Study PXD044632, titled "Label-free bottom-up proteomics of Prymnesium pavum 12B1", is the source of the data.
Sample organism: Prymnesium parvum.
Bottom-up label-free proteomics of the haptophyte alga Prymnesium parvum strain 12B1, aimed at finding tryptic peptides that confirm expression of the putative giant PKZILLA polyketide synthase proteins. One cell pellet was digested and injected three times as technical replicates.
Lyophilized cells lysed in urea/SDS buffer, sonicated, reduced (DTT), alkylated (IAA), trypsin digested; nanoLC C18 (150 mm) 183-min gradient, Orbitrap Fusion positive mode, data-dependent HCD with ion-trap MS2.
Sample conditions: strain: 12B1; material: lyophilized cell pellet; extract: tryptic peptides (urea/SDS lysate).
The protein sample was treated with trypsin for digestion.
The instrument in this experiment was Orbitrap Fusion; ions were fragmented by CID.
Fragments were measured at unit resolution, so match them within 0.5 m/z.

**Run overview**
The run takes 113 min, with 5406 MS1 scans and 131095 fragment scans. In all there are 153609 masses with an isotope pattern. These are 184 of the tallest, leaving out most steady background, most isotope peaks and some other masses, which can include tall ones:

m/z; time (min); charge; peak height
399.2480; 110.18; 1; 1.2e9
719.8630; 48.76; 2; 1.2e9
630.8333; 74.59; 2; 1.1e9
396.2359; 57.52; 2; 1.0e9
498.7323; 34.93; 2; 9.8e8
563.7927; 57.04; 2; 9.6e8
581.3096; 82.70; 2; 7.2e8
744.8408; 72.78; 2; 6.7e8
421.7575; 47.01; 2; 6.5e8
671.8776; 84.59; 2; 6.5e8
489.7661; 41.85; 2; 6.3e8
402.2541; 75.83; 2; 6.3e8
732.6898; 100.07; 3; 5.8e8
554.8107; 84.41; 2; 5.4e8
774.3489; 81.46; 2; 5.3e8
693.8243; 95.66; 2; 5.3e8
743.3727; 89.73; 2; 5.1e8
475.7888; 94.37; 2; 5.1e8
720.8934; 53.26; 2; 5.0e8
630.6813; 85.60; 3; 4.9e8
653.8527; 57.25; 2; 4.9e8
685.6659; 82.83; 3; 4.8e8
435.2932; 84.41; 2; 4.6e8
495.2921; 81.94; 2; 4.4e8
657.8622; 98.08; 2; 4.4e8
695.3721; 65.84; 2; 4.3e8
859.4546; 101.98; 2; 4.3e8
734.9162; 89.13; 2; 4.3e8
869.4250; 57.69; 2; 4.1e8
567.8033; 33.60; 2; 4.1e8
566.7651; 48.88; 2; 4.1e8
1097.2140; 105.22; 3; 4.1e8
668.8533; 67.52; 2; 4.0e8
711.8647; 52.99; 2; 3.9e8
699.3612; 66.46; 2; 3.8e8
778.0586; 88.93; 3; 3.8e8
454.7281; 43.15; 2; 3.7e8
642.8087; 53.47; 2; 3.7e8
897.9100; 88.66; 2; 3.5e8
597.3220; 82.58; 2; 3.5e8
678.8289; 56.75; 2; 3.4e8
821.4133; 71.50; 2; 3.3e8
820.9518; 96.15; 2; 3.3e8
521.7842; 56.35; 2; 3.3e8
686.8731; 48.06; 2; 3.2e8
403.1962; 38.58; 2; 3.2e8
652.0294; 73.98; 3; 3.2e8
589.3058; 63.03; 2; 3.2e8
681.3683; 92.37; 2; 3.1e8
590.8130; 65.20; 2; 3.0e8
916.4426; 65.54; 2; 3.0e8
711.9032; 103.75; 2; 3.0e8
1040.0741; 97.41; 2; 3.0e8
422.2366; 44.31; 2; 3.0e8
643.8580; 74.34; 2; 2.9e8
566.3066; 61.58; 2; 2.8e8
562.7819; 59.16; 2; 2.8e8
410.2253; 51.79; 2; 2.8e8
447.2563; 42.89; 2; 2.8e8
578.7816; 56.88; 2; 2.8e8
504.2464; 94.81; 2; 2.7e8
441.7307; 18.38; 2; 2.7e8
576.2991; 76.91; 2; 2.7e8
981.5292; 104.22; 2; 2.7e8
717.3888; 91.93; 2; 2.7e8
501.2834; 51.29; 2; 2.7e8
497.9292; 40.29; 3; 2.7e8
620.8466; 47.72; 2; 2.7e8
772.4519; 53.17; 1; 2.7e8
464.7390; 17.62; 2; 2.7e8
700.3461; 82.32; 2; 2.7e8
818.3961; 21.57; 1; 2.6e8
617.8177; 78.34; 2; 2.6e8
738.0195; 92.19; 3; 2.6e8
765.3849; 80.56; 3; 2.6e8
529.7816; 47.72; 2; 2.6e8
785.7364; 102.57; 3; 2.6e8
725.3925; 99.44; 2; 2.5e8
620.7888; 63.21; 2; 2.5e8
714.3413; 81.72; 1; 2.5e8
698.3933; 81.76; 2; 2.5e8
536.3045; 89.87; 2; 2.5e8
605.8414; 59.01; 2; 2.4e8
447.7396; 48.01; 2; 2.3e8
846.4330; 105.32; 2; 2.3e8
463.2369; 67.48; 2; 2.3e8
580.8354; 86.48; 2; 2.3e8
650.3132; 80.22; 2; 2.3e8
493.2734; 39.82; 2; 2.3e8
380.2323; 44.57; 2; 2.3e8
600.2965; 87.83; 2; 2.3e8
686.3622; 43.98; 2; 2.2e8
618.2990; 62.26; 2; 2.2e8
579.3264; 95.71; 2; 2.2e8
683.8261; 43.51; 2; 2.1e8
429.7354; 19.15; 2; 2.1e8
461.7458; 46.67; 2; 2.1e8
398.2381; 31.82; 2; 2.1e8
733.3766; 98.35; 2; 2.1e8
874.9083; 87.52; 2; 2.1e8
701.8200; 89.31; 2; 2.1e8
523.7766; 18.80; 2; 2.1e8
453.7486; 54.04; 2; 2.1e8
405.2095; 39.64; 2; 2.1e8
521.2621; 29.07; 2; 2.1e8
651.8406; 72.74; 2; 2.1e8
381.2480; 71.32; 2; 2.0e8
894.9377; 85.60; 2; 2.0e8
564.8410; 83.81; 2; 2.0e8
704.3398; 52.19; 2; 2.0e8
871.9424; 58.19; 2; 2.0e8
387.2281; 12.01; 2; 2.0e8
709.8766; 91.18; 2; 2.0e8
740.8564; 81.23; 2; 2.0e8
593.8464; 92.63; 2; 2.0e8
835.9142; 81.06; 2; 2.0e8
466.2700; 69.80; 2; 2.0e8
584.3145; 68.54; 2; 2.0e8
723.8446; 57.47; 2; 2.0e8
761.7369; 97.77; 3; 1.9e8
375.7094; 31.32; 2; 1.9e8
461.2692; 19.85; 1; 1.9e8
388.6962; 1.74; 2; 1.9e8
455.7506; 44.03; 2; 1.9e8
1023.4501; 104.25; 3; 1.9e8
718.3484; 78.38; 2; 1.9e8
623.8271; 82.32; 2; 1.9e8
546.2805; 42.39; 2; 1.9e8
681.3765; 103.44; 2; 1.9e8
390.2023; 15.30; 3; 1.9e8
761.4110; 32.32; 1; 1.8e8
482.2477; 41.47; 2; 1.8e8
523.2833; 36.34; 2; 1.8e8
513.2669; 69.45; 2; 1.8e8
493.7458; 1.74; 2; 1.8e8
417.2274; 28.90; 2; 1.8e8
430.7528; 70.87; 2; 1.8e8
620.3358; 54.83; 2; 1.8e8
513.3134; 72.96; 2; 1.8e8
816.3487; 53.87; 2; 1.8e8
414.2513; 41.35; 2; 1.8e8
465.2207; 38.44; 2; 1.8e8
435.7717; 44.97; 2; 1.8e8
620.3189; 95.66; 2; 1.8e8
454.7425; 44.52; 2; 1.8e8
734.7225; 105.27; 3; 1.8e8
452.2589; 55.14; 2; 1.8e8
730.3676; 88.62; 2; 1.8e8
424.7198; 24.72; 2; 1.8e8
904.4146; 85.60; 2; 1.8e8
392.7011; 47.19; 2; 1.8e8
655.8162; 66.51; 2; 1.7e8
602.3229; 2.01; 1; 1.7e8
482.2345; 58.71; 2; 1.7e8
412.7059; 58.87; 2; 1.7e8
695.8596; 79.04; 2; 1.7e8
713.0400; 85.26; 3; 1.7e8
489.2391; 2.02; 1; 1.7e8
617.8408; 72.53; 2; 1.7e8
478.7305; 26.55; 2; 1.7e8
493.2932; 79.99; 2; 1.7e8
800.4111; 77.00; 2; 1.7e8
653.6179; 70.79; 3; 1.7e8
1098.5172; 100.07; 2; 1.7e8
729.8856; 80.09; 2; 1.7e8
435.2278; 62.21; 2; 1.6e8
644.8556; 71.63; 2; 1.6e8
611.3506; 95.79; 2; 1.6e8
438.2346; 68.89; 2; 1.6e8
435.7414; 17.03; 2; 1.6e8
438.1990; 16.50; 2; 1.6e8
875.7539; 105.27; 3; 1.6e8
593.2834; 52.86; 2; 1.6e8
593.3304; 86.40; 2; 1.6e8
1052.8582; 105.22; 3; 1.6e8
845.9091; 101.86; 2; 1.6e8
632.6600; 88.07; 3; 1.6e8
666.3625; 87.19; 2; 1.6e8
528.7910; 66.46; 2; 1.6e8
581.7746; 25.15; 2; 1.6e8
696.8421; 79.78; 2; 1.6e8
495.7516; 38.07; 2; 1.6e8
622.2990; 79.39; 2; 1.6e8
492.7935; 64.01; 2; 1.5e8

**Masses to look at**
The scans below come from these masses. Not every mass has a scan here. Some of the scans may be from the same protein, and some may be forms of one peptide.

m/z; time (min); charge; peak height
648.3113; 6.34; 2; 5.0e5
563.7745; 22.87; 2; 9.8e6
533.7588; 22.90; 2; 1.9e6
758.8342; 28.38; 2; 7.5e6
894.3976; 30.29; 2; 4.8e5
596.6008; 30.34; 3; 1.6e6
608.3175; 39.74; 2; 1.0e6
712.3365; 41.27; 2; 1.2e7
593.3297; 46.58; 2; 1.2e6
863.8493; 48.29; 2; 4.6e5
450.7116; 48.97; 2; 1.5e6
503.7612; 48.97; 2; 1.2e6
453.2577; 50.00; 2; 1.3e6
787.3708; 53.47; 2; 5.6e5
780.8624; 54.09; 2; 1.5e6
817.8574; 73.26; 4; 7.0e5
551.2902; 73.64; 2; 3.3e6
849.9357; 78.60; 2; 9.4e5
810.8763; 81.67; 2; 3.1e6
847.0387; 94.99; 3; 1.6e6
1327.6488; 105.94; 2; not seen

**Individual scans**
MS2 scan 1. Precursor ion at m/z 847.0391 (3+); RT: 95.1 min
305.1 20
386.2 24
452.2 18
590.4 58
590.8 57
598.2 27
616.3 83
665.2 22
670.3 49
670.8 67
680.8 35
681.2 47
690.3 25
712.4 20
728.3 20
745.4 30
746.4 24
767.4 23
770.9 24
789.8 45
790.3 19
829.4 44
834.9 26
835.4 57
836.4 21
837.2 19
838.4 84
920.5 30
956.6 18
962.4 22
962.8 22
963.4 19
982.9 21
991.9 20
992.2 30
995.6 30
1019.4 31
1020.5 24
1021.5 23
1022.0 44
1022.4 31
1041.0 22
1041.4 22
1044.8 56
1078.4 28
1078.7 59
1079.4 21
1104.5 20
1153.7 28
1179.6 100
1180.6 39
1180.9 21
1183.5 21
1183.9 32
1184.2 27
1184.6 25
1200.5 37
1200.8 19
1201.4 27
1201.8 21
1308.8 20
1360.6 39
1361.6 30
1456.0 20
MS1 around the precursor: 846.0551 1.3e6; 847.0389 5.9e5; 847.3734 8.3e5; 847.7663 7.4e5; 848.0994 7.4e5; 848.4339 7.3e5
Putative IDs:
* GGDMVRPGDWEC(+57.02)PSC(+57.02)GLNVFASK, 90%
Labelled peaks:
1179.6: y(11)
616.3: b(6)
590.4: y(11)²⁺
835.4: y(8)
1044.8: b(19)²⁺
670.3: y(12)²⁺
681.2: b(12)²⁺
1180.6: y(11) iso1
1360.6: b(12)
1200.5: b(11)
1361.6: b(12) iso1
1153.7: b(21)²⁺
598.2: b(6)-H2O
770.9: y(20)³⁺
665.2: y(6)
962.8: y(17)²⁺
836.4: y(8) iso1
305.1: y(3)
452.2: y(4)

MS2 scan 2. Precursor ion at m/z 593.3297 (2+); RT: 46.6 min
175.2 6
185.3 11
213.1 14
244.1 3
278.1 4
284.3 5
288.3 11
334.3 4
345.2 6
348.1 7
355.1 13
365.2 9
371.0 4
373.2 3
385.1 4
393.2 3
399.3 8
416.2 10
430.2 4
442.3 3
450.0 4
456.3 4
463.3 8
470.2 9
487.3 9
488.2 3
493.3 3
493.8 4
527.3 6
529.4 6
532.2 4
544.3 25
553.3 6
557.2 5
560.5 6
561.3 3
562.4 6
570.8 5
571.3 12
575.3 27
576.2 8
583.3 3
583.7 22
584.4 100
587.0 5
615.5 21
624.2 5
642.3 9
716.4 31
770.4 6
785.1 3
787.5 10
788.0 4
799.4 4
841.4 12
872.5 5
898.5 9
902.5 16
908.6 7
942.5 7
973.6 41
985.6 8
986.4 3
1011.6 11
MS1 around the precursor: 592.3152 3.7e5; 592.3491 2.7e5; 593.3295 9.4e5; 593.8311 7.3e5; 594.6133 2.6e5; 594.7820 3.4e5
Putative IDs:
* VLADATAQQLR, 99%
Labelled peaks:
584.4: p-H2O²⁺
973.6: y(9)
716.4: y(6)
544.3: y(4)
615.5: y(5)
902.5: y(8)
213.1: b(2)
571.3: b(6)
1011.6: b(10)
185.3: a(2)
288.3: y(2)
416.2: y(3)
787.5: y(7)
470.2: b(5)
642.3: b(7)
487.3: y(9)²⁺
898.5: b(9)
399.3: b(4) or y(3)-NH3
175.2: y(1)
770.4: b(8)
553.3: b(6)-H2O
527.3: y(4)-NH3
284.3: b(3)
442.3: a(5)

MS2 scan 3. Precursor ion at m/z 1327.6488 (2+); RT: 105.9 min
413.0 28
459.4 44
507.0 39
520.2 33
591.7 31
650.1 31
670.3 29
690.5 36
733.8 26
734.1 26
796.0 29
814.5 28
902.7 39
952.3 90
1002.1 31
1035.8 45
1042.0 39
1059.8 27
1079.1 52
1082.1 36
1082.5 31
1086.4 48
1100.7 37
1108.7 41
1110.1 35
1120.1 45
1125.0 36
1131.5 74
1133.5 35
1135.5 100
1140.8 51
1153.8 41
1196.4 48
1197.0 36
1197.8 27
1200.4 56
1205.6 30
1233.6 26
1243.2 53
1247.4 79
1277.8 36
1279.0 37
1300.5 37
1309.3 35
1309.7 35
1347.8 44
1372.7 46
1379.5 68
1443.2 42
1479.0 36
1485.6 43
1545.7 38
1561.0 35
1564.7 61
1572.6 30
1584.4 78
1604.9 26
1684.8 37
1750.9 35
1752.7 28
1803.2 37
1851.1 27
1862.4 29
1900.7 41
Putative IDs: none found

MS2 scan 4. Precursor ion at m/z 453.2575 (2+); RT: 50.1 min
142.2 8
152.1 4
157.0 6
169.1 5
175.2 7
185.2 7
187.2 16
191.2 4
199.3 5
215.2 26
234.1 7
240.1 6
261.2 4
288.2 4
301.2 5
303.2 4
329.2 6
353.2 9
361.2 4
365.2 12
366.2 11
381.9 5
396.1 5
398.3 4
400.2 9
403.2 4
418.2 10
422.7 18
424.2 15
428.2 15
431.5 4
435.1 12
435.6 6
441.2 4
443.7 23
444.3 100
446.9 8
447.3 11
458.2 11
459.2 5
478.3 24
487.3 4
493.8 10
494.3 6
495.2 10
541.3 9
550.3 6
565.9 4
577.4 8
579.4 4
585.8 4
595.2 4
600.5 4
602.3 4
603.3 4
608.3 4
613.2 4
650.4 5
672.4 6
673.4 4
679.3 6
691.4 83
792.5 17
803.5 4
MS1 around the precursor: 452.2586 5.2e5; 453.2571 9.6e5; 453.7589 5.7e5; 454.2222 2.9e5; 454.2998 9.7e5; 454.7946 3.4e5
Putative IDs:
* LTNVLMSK, 99%
Labelled peaks:
444.3: p-H2O²⁺
691.4: y(6)
215.2: b(2)
478.3: y(4)
792.5: y(7)
187.2: a(2)
428.2: b(4)
365.2: y(3)
541.3: b(5)
577.4: y(5)
234.1: y(2)
329.2: b(3)
672.4: b(6)
301.2: a(3)

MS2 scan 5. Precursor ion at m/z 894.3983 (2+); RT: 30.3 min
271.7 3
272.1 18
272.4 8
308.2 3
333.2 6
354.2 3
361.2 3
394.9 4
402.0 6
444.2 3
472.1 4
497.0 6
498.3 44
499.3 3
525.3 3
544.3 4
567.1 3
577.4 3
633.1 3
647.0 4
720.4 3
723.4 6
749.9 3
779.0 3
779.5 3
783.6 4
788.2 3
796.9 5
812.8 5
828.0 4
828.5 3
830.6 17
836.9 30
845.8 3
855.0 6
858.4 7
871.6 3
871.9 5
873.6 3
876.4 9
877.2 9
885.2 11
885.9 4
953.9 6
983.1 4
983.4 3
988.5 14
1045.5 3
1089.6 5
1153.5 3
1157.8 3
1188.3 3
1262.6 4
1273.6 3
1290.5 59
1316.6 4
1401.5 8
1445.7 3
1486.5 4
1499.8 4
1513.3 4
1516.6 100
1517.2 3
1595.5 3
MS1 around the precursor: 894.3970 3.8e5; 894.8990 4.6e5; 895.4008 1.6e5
Putative IDs:
* DRAEQVTGGC(+57.02)SEPEPR, 99%
Labelled peaks:
1516.6: y(14) or b(14)
1290.5: b(12)
498.3: y(4)
836.9: y(15)²⁺
272.1: b(2) or y(2)
988.5: y(9)
885.2: p-H2O²⁺
723.4: y(13)²⁺
1089.6: y(10)
1316.6: y(12)
472.1: b(4)
783.6: b(7)-NH3
1262.6: a(12)
1445.7: y(13)
499.3: y(4) iso1
444.2: a(4)
1273.6: b(12)-NH3

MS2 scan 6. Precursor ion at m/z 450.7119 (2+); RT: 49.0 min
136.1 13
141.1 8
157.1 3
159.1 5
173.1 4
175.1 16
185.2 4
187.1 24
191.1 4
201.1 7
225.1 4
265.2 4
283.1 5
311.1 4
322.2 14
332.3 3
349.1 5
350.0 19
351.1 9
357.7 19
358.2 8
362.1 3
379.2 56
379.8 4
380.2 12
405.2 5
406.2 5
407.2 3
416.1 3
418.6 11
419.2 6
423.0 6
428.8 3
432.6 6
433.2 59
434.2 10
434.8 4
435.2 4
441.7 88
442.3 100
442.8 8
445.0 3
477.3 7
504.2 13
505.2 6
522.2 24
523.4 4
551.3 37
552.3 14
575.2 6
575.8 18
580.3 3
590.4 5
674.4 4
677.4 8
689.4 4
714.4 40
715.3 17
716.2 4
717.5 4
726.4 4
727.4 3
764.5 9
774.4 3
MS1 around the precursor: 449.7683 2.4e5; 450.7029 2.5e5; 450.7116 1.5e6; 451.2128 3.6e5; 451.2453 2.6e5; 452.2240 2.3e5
Putative IDs:
* ADYTAGFR, 98%
Labelled peaks:
441.7: p-H2O²⁺
433.2: b(4)-H2O or y(4)-NH3
379.2: y(3)
714.4: y(6)
551.3: y(5)
522.2: b(5)
187.1: b(2)
357.7: y(6)²⁺
350.0: b(3)
715.3: y(6) iso1
175.1: y(1)
322.2: y(2) or a(3)
552.3: y(5) iso1
136.1: imm Y
504.2: b(5)-H2O
505.2: b(5)-H2O iso1
159.1: a(2)
726.4: b(7)
157.1: y(1)-H2O

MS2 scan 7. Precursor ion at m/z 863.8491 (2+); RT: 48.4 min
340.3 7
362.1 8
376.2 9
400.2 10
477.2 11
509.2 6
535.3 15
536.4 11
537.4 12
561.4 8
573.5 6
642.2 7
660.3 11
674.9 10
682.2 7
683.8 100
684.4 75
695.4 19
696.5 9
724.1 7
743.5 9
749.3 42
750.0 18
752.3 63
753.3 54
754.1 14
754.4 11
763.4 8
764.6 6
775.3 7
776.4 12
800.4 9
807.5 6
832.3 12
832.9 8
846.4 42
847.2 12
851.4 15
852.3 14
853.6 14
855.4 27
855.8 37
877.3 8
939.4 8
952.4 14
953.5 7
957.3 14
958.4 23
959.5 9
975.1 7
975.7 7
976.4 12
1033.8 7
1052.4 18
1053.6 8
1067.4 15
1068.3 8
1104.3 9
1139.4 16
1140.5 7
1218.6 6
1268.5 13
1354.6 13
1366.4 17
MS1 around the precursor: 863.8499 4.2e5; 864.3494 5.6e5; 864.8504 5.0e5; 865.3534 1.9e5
Putative IDs:
* NTDEEADTVGC(+57.02)C(+57.02)SLR, 90%
Labelled peaks:
752.3: y(6)
855.8: p-NH3²⁺
958.4: b(9)-NH3
695.4: y(5)
535.3: y(4)
1067.4: y(9)
851.4: y(7)
957.3: b(9)-H2O
952.4: y(8)
660.3: b(6)
959.5: b(9)-NH3 iso1
696.5: y(5) iso1
1068.3: y(9) iso1
642.2: b(6)-H2O
953.5: y(8) iso1
775.3: b(7)

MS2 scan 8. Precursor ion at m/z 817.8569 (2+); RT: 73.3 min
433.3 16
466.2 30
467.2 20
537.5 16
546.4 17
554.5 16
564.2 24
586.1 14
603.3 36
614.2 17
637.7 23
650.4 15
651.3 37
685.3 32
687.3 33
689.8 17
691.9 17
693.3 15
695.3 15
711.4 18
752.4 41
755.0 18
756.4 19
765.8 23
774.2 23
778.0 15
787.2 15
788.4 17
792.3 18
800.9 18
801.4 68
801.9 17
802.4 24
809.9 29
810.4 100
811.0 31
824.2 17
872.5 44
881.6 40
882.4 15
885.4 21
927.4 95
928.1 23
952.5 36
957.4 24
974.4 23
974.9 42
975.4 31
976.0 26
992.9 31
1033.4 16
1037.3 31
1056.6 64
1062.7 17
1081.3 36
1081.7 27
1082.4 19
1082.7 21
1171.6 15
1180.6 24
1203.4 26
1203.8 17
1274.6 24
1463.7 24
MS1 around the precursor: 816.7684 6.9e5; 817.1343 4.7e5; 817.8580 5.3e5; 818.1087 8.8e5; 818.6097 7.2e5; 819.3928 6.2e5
Putative IDs: no peptide assigned

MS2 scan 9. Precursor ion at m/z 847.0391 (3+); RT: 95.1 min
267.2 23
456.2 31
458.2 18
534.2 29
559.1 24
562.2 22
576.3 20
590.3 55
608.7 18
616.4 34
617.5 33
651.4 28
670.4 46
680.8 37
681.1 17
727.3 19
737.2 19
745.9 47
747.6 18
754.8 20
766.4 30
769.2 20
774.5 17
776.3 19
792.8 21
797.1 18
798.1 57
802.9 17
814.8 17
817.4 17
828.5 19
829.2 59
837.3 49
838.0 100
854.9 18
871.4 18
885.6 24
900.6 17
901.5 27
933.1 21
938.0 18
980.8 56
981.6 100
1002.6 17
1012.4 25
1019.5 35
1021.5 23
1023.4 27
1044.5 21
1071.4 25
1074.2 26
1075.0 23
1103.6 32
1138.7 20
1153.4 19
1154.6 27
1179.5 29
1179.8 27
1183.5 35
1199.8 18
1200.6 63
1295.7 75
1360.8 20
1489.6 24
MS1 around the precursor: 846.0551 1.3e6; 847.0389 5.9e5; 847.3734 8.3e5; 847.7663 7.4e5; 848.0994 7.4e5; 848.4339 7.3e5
The same precursor as scan 1 and at about the same time. The peaks in common include that scan's b(11), b(12), b(12)²⁺, b(19)²⁺, b(21)²⁺, y(11), y(11)²⁺ and y(12)²⁺.
Putative IDs:
* GGDMVRPGDWEC(+57.02)PSC(+57.02)GLNVFASK, 90%
Labelled peaks:
1200.6: b(11)
590.3: y(11)²⁺
670.4: y(12)²⁺
680.8: b(12)²⁺
616.4: b(6)
1179.5: y(11)
1071.4: b(10)
885.6: b(9) or y(15)²⁺
1044.5: b(19)²⁺
1360.8: b(12)
727.3: y(19)³⁺
1153.4: b(21)²⁺
938.0: b(17)²⁺

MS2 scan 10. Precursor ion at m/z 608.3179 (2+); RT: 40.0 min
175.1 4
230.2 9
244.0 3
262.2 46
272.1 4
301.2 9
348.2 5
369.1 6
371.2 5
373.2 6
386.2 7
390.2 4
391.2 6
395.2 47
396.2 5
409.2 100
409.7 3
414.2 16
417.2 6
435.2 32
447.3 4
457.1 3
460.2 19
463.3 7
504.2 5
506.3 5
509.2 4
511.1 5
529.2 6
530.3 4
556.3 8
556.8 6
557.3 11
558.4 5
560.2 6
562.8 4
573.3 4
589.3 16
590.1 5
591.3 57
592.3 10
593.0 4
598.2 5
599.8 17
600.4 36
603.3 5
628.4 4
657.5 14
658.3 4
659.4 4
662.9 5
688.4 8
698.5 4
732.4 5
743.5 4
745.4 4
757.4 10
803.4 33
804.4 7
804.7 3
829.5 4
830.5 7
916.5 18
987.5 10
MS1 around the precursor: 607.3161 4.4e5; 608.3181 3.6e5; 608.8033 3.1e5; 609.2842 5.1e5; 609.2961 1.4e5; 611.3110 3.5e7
Putative IDs:
* VSSLSGGAPADVR, 90%
Labelled peaks:
460.2: y(4)
557.3: y(5)
369.1: b(4)-H2O
558.4: y(5) iso1
371.2: y(3)-H2O
628.4: y(6)
175.1: y(1)
659.4: b(8)
829.5: y(9)

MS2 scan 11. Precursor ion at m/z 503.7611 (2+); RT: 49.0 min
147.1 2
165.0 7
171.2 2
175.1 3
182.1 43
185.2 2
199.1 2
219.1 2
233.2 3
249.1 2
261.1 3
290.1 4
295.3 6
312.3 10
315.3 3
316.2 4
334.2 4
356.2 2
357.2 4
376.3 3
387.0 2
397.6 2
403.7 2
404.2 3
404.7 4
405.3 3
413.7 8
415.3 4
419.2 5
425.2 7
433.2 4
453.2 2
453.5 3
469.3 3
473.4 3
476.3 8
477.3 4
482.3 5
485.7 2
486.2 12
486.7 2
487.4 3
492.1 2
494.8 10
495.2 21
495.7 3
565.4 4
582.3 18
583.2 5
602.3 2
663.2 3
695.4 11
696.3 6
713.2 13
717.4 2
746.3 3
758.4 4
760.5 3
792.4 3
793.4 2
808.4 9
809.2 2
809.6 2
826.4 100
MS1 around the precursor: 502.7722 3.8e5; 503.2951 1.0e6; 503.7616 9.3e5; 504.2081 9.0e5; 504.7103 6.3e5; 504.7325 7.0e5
Putative IDs:
* TPILYEDR, 99%
Labelled peaks:
182.1: b(2)-NH3
582.3: y(4)
695.4: y(5)
494.8: p-H2O²⁺
312.3: b(3)
808.4: y(6)
425.2: b(4)
696.3: y(5) iso1
583.2: y(4) iso1
419.2: y(3)
290.1: y(2)
175.1: y(1)
171.2: a(2)
199.1: b(2)
717.4: b(6)

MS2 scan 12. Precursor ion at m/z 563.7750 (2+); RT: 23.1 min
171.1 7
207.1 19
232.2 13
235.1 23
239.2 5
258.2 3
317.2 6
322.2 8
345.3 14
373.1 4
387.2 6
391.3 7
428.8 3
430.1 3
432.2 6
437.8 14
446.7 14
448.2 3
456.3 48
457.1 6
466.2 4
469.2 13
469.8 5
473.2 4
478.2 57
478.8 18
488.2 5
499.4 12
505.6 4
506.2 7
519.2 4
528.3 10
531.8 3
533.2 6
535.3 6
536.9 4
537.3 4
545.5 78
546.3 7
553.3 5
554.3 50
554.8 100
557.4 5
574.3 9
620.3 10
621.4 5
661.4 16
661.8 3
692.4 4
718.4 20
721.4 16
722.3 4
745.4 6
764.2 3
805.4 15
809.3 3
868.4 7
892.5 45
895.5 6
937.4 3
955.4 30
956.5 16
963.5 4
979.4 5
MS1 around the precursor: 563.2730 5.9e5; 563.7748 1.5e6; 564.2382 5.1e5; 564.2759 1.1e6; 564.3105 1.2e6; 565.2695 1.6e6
Putative IDs:
* YASSGSTQIGR, 99%
Labelled peaks:
554.8: p-H2O²⁺
456.3: y(4)-NH3
892.5: y(9)
235.1: b(2)
718.4: y(7)
207.1: a(2)
661.4: y(6)
805.4: y(8)
446.7: y(9)²⁺
345.3: y(3)
437.8: y(9)-H2O²⁺
232.2: y(2)
574.3: y(5)
322.2: b(3)
391.3: b(4)-H2O
535.3: b(6)-H2O
895.5: b(9)
457.1: y(4)-NH3 iso1
553.3: b(6)
963.5: y(10)
466.2: b(5)
448.2: b(5)-H2O

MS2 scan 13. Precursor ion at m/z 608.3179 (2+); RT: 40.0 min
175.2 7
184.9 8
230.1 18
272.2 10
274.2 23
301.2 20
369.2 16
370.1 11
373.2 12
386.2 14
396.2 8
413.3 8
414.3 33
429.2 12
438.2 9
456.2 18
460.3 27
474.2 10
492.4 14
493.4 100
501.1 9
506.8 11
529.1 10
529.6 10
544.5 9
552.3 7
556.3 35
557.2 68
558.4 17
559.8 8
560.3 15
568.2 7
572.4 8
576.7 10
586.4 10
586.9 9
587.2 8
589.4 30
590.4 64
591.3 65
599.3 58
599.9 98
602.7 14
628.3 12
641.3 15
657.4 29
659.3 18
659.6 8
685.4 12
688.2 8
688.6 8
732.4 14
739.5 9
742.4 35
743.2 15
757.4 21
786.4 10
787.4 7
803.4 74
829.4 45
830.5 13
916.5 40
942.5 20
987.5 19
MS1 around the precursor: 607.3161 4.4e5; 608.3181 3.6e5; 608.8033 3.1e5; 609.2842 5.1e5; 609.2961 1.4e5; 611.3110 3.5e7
Same precursor as scan 10 and at about the same time. Recurring here: scan 10's b(8), y(1), y(4), y(5), y(6) and y(9).
Putative IDs:
* VSSLSGGAPADVR, 99%
Labelled peaks:
557.2: y(5)
599.3: p-H2O²⁺
829.4: y(9)
742.4: y(8)
460.3: y(4)
274.2: y(2) or b(3)
942.5: y(10) or b(11)
456.2: b(5)-H2O
659.3: b(8)
558.4: y(5) iso1
369.2: b(4)-H2O
560.3: a(7)
641.3: b(8)-H2O
830.5: y(9) iso1
628.3: y(6)
685.4: y(7)
474.2: b(5)
175.2: y(1)

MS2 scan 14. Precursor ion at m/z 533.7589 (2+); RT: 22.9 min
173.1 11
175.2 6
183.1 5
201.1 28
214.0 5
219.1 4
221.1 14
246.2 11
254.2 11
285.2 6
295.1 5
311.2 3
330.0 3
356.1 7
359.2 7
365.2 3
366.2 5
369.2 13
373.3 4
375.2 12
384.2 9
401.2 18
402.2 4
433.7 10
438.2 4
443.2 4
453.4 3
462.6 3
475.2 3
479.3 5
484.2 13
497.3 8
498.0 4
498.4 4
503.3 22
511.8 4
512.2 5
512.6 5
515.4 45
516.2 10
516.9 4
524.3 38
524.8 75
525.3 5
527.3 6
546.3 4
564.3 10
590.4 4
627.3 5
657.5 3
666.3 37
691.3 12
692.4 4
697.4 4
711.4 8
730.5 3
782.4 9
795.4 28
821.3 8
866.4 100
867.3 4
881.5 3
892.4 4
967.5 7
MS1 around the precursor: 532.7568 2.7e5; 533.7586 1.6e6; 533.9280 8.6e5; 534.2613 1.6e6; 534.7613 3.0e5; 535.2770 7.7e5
Putative IDs:
* VTAEYQEAR, 99%
Labelled peaks:
866.4: y(7)
524.8: p-H2O²⁺
666.3: y(5)
795.4: y(6)
201.1: b(2)
503.3: y(4)
401.2: b(4)
484.2: y(8)²⁺
375.2: y(3)
246.2: y(2)
254.2: b(3)-H2O
173.1: a(2)
564.3: b(5)
433.7: y(7)²⁺
821.3: b(7)
967.5: y(8)
175.2: y(1)
183.1: b(2)-H2O
867.3: y(7) iso1
546.3: b(5)-H2O
402.2: b(4) iso1
892.4: b(8)

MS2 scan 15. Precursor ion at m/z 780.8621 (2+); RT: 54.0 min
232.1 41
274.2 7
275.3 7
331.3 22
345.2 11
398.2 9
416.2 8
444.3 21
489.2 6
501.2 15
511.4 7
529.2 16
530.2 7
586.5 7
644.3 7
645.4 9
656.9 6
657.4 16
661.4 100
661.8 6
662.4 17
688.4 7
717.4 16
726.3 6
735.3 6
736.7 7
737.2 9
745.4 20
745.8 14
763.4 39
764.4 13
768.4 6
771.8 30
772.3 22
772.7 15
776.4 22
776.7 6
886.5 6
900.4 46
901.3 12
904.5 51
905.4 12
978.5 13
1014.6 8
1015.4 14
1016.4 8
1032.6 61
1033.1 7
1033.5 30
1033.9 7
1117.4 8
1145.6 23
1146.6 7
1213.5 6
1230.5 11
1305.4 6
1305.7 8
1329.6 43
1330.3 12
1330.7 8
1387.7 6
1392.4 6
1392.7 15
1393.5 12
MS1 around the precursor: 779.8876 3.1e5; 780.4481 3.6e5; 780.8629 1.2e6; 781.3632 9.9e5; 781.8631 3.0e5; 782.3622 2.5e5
Putative IDs:
* APSC(+57.02)IQQDGC(+57.02)LVGR, 99%
Labelled peaks:
661.4: y(6)
1032.6: y(9)
904.5: y(8)
900.4: b(8)
1329.6: b(12)
232.1: y(2)
771.8: p-H2O²⁺
1145.6: y(10)
331.3: y(3)
776.4: y(7)
444.3: y(4)
745.4: y(13)²⁺
529.2: b(5)
657.4: b(6)
1392.7: y(12)
501.2: a(5)
1393.5: y(12) iso1
901.3: b(8) iso1
905.4: y(8) iso1
1230.5: b(11)
398.2: b(4)-H2O
416.2: b(4)
1014.6: y(9)-H2O
1117.4: b(10)
1305.7: y(11)
586.5: y(5)-H2O
530.2: b(5) iso1
511.4: b(5)-H2O
1146.6: y(10) iso1
1213.5: b(11)-NH3
886.5: y(8)-H2O
768.4: b(7)-NH3

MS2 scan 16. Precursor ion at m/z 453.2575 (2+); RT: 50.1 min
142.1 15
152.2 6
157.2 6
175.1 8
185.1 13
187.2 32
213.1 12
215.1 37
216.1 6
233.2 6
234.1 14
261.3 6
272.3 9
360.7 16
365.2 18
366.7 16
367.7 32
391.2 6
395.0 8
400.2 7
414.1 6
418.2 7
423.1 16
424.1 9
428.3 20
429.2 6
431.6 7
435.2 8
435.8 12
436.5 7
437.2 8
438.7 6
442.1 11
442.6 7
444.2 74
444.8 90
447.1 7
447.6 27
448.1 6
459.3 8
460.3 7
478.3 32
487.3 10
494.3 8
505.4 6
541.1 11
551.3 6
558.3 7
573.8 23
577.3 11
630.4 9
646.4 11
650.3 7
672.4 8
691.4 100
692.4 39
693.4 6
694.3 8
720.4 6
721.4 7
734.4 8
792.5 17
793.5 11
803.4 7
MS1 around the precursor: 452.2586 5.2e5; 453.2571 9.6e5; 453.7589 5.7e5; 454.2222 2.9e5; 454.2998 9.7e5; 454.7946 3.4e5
Same precursor as scan 4 and at about the same time. Shared peaks include scan 4's b(4), b(6), y(2), y(3), y(4), y(5), y(6) and y(7).
Putative IDs:
* LTNVLMSK, 99%
Labelled peaks:
691.4: y(6)
444.2: p-H2O²⁺
692.4: y(6) iso1
215.1: b(2)
187.2: a(2)
478.3: y(4)
428.3: b(4)
365.2: y(3)
792.5: y(7)
234.1: y(2)
577.3: y(5)
793.5: y(7) iso1
672.4: b(6)
429.2: b(4) iso1

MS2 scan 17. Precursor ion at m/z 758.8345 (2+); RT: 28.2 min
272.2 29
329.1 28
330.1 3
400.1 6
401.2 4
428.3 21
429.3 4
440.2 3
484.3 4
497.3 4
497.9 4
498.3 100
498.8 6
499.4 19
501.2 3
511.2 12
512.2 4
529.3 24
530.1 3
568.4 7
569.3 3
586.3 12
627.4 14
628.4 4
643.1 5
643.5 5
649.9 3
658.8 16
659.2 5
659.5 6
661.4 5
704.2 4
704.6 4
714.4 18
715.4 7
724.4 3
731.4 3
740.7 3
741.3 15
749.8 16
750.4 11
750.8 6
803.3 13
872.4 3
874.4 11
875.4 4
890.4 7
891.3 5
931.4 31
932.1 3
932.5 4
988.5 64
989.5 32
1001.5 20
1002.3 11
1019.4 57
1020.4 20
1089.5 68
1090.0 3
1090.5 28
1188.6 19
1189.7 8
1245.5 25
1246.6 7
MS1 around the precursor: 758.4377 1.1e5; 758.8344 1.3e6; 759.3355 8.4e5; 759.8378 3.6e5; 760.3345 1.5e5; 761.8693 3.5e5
Compared with scan 5, the neutral mass is about 271.13 Da lighter. Recurring here: that scan's y(4), y(9) and y(10). Shifted by that mass: scan 5's b(12) to 1019.4 (b(10) here).
Putative IDs:
* AEQVTGGC(+57.02)SEPEPR, 99%
Labelled peaks:
498.3: y(4)
1089.5: y(10)
988.5: y(9)
1019.4: b(10)
989.5: y(9) iso1
931.4: y(8)
272.2: y(2)
329.1: b(3)
1245.5: b(12)
529.3: b(5)
428.3: b(4)
1001.5: b(10)-H2O
1020.4: b(10) iso1
1188.6: y(11)
714.4: y(6)
658.8: y(12)²⁺
749.8: p-H2O²⁺
627.4: y(5)
803.3: b(8)
511.2: b(5)-H2O
586.3: b(6)
1002.3: b(10)-H2O iso1
874.4: y(7)
1189.7: y(11) iso1
890.4: b(9)
568.4: b(6)-H2O
715.4: y(6) iso1
1246.6: b(12) iso1
891.3: b(9) iso1
643.5: b(7)
429.3: b(4) iso1
875.4: y(7) iso1
512.2: b(5)-H2O iso1
628.4: y(5) iso1
501.2: a(5)
530.1: b(5) iso1
872.4: b(9)-H2O

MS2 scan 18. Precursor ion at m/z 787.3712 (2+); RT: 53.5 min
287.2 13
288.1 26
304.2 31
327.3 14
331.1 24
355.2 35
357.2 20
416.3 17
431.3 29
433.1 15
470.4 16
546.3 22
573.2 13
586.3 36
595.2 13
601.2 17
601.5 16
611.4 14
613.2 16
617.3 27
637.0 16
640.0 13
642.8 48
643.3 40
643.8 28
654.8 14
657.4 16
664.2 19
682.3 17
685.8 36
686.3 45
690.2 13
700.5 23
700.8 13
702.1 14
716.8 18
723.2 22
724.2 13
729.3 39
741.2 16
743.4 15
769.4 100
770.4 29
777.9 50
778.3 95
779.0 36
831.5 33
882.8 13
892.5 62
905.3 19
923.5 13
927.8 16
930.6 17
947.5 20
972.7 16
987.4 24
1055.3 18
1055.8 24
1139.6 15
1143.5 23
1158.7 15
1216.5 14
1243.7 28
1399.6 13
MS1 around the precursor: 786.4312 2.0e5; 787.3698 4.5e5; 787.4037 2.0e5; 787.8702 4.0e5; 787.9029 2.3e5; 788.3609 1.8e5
Putative IDs:
* VAC(+57.02)STYYQNAQLR, 99%
Labelled peaks:
778.3: p-H2O²⁺
892.5: y(7)
729.3: y(6)
1243.7: y(10)
288.1: y(2)
1055.8: y(8)
331.1: b(3)
664.2: b(6)-H2O
682.3: b(6)
416.3: y(3)
601.2: y(5)
470.4: y(4)-NH3
1139.6: y(9)-NH3
1399.6: b(12)

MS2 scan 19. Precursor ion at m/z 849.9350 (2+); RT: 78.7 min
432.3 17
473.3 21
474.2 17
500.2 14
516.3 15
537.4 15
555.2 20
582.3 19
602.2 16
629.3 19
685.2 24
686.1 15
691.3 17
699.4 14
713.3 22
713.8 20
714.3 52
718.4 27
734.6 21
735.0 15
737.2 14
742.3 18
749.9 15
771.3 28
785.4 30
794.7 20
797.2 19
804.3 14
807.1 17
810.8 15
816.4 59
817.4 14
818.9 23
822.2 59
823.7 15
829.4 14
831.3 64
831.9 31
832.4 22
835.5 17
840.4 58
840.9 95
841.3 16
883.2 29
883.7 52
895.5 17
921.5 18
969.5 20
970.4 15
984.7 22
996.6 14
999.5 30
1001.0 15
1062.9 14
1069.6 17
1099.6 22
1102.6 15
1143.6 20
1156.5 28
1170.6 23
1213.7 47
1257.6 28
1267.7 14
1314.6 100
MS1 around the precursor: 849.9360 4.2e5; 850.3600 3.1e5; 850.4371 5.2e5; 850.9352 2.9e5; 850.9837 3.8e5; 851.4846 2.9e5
Putative IDs:
* TVAITGC(+57.02)TTGTGFTLAK, 99%
Labelled peaks:
1314.6: y(13)
840.9: p-H2O²⁺
714.3: y(14)²⁺
1213.7: y(12)
1156.5: y(11)
685.2: b(7)-H2O
432.3: y(4)
895.5: y(9)
749.9: y(15)²⁺
1102.6: b(12)-H2O
996.6: y(10)
804.3: b(8)
1267.7: b(13)

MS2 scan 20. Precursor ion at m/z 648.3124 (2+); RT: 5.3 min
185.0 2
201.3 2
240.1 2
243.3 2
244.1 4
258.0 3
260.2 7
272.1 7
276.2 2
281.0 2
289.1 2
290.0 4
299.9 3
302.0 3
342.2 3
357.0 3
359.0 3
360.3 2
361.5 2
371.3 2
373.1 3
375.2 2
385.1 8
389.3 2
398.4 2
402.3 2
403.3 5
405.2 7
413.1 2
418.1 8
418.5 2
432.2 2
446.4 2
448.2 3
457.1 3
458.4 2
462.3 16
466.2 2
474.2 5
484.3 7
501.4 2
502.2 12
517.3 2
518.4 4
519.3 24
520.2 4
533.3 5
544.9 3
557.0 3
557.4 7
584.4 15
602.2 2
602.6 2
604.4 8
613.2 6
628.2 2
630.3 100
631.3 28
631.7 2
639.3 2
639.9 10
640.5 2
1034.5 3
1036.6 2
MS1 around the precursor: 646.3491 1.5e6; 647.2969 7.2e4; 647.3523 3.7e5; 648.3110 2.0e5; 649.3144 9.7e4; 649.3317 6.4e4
Putative IDs:
* DGSERYQAELK, 25%
* SPGSHDTAPAIDK, 15%
Another sequence also explains some of the peaks.
Labelled peaks for the leading candidate: -

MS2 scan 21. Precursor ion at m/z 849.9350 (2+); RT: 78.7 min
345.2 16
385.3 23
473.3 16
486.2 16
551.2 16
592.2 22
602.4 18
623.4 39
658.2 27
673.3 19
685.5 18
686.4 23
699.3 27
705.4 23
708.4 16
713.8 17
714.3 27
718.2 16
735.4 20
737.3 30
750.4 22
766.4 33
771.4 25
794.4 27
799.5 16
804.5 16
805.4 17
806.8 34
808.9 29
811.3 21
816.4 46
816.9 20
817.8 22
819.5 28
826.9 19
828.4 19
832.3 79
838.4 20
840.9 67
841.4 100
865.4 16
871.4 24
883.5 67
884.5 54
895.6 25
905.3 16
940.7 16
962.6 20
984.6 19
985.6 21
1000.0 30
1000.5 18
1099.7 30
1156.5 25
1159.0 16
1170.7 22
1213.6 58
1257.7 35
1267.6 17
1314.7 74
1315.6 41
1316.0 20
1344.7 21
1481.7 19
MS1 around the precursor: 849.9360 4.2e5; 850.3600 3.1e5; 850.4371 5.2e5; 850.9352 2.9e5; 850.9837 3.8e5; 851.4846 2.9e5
The same precursor as scan 19 and at about the same time. The peaks in common include scan 19's b(8), b(13), y(9), y(11), y(12), y(13) and y(14)²⁺.
Putative IDs:
* TVAITGC(+57.02)TTGTGFTLAK, 99%
Labelled peaks:
841.4: p-H2O²⁺
1314.7: y(13)
1213.6: y(12)
1315.6: y(13) iso1
737.3: y(7)
794.4: y(8)
714.3: y(14)²⁺
895.6: y(9)
1156.5: y(11)
385.3: b(4)
962.6: b(10)
1481.7: b(15)
685.5: b(7)-H2O
1267.6: b(13)
486.2: b(5)
799.5: y(16)²⁺
905.3: b(9)
804.5: b(8)

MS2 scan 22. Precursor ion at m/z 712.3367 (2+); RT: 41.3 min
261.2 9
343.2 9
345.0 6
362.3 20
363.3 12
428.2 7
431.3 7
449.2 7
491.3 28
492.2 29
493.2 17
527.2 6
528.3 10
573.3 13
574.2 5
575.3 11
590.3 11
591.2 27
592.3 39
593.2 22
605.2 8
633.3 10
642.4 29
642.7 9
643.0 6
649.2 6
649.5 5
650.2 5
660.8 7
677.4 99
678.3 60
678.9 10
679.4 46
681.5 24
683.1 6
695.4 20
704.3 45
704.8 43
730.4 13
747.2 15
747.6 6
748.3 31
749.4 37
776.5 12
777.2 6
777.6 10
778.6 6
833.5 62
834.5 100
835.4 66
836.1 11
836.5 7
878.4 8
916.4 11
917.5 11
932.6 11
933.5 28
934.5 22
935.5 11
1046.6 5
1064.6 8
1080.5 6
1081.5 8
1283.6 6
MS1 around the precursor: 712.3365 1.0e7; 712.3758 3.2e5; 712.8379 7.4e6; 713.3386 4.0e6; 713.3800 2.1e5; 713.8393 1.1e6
Putative IDs:
* (-17.03)-QYSMPRSRSNSK, 50%
Labelled peaks:
834.5: y(7)
835.4: y(7) iso1
833.5: b(7)
591.2: y(5)
362.3: b(3)
573.3: b(5)-NH3
575.3: y(10)²⁺
590.3: b(5)
345.0: b(3)-NH3
574.2: b(5)-NH3 iso1

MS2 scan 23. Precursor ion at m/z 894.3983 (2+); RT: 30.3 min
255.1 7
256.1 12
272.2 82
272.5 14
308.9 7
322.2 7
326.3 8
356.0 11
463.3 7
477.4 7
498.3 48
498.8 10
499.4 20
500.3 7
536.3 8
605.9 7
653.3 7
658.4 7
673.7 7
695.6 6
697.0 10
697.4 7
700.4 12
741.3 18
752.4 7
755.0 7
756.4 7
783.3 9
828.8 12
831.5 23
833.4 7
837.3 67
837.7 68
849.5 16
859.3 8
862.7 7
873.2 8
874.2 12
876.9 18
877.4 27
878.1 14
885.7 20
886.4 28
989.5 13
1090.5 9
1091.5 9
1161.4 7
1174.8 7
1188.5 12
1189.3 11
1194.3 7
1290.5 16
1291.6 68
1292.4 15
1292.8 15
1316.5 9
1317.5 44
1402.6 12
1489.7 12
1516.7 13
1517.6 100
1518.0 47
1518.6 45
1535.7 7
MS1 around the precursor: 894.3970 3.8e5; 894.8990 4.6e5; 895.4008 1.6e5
The same precursor as scan 5 and at about the same time. Shared peaks include scan 5's b(12), y(4), y(12) and y(15)²⁺.
Putative IDs:
* DRAEQVTGGC(+57.02)SEPEPR, 99%
Labelled peaks:
272.2: y(2) or b(2)
837.3: y(15)²⁺
498.3: y(4)
885.7: p-H2O²⁺
1290.5: b(12)
1516.7: y(14) or b(14)
1188.5: y(11)
1189.3: y(11) iso1
783.3: b(7)-NH3
1316.5: y(12)
326.3: b(3)-NH3
536.3: y(10)-H2O²⁺
1161.4: b(11)
697.4: y(6)-NH3

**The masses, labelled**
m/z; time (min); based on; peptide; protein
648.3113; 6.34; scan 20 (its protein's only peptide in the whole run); DGSERYQAELK (only a guess); Uncharacterized protein (A0AB34J7K6), if the peptide is right (rests on one peptide)
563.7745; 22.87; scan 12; YASSGSTQIGR; Transmembrane protein family 132 fourth domain-containing protein (A0AB34JM64)
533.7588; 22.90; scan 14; VTAEYQEAR; DNA topoisomerase 1 (A0AB34KAH0)
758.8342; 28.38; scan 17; AEQVTGGC(+57.02)SEPEPR; CSD domain-containing protein (A0AB34ITB0)
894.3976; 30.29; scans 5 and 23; DRAEQVTGGC(+57.02)SEPEPR; CSD domain-containing protein (A0AB34ITB0)
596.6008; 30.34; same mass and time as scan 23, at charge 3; DRAEQVTGGC(+57.02)SEPEPR; CSD domain-containing protein (A0AB34ITB0)
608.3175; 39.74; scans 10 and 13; VSSLSGGAPADVR; Transmembrane protein family 132 fourth domain-containing protein (A0AB34JM64)
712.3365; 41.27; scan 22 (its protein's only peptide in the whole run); (-17.03)-QYSMPRSRSNSK (only a guess); Mono(ADP-ribosyl)transferase (A0AB34JCK6), if the peptide is right (rests on one peptide)
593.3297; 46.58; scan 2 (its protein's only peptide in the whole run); VLADATAQQLR; Transmembrane protein (A0AB34JXG2) (rests on one peptide)
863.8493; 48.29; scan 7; NTDEEADTVGC(+57.02)C(+57.02)SLR; DNA topoisomerase 1 (A0AB34KAH0)
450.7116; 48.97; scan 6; ADYTAGFR; DNA topoisomerase 1 (A0AB34KAH0)
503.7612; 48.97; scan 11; TPILYEDR; Transmembrane protein family 132 fourth domain-containing protein (A0AB34JM64)
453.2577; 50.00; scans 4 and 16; LTNVLMSK; Protochlorophyllide reductase (A0AB34JIZ8)
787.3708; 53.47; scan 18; VAC(+57.02)STYYQNAQLR; Transmembrane protein family 132 fourth domain-containing protein (A0AB34JM64)
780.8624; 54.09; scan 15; APSC(+57.02)IQQDGC(+57.02)LVGR; Transmembrane protein family 132 fourth domain-containing protein (A0AB34JM64)
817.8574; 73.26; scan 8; unassigned; -
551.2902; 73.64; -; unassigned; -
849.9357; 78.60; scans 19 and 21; TVAITGC(+57.02)TTGTGFTLAK; Protochlorophyllide reductase (A0AB34JIZ8)
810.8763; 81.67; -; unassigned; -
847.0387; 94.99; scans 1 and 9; GGDMVRPGDWEC(+57.02)PSC(+57.02)GLNVFASK; CSD domain-containing protein (A0AB34ITB0)
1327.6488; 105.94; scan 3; unassigned; -

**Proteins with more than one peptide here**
- Scans 1, 5, 9, 17 and 23: 3 peptides of CSD domain-containing protein (AB1Y20_008758, A0AB34ITB0). These scans cover residues 138-153 and 210-232 of its 262 residues.
- Scans 4, 16, 19 and 21: 2 peptides of Protochlorophyllide reductase (AB1Y20_022250, A0AB34JIZ8). These scans cover residues 33-49 and 271-278 of its 345 residues.
- Scans 6, 7 and 14: 3 peptides of DNA topoisomerase 1 (AB1Y20_000763, A0AB34KAH0). These scans cover residues 460-467, 495-509 and 660-668 of its 749 residues.
- Scans 10, 11, 12, 13, 15 and 18: 5 peptides of Transmembrane protein family 132 fourth domain-containing protein (AB1Y20_021478, A0AB34JM64). These scans cover residues 638-645, 993-1005, 1376-1388, 1687-1697 and 1740-1753 of its 4778 residues.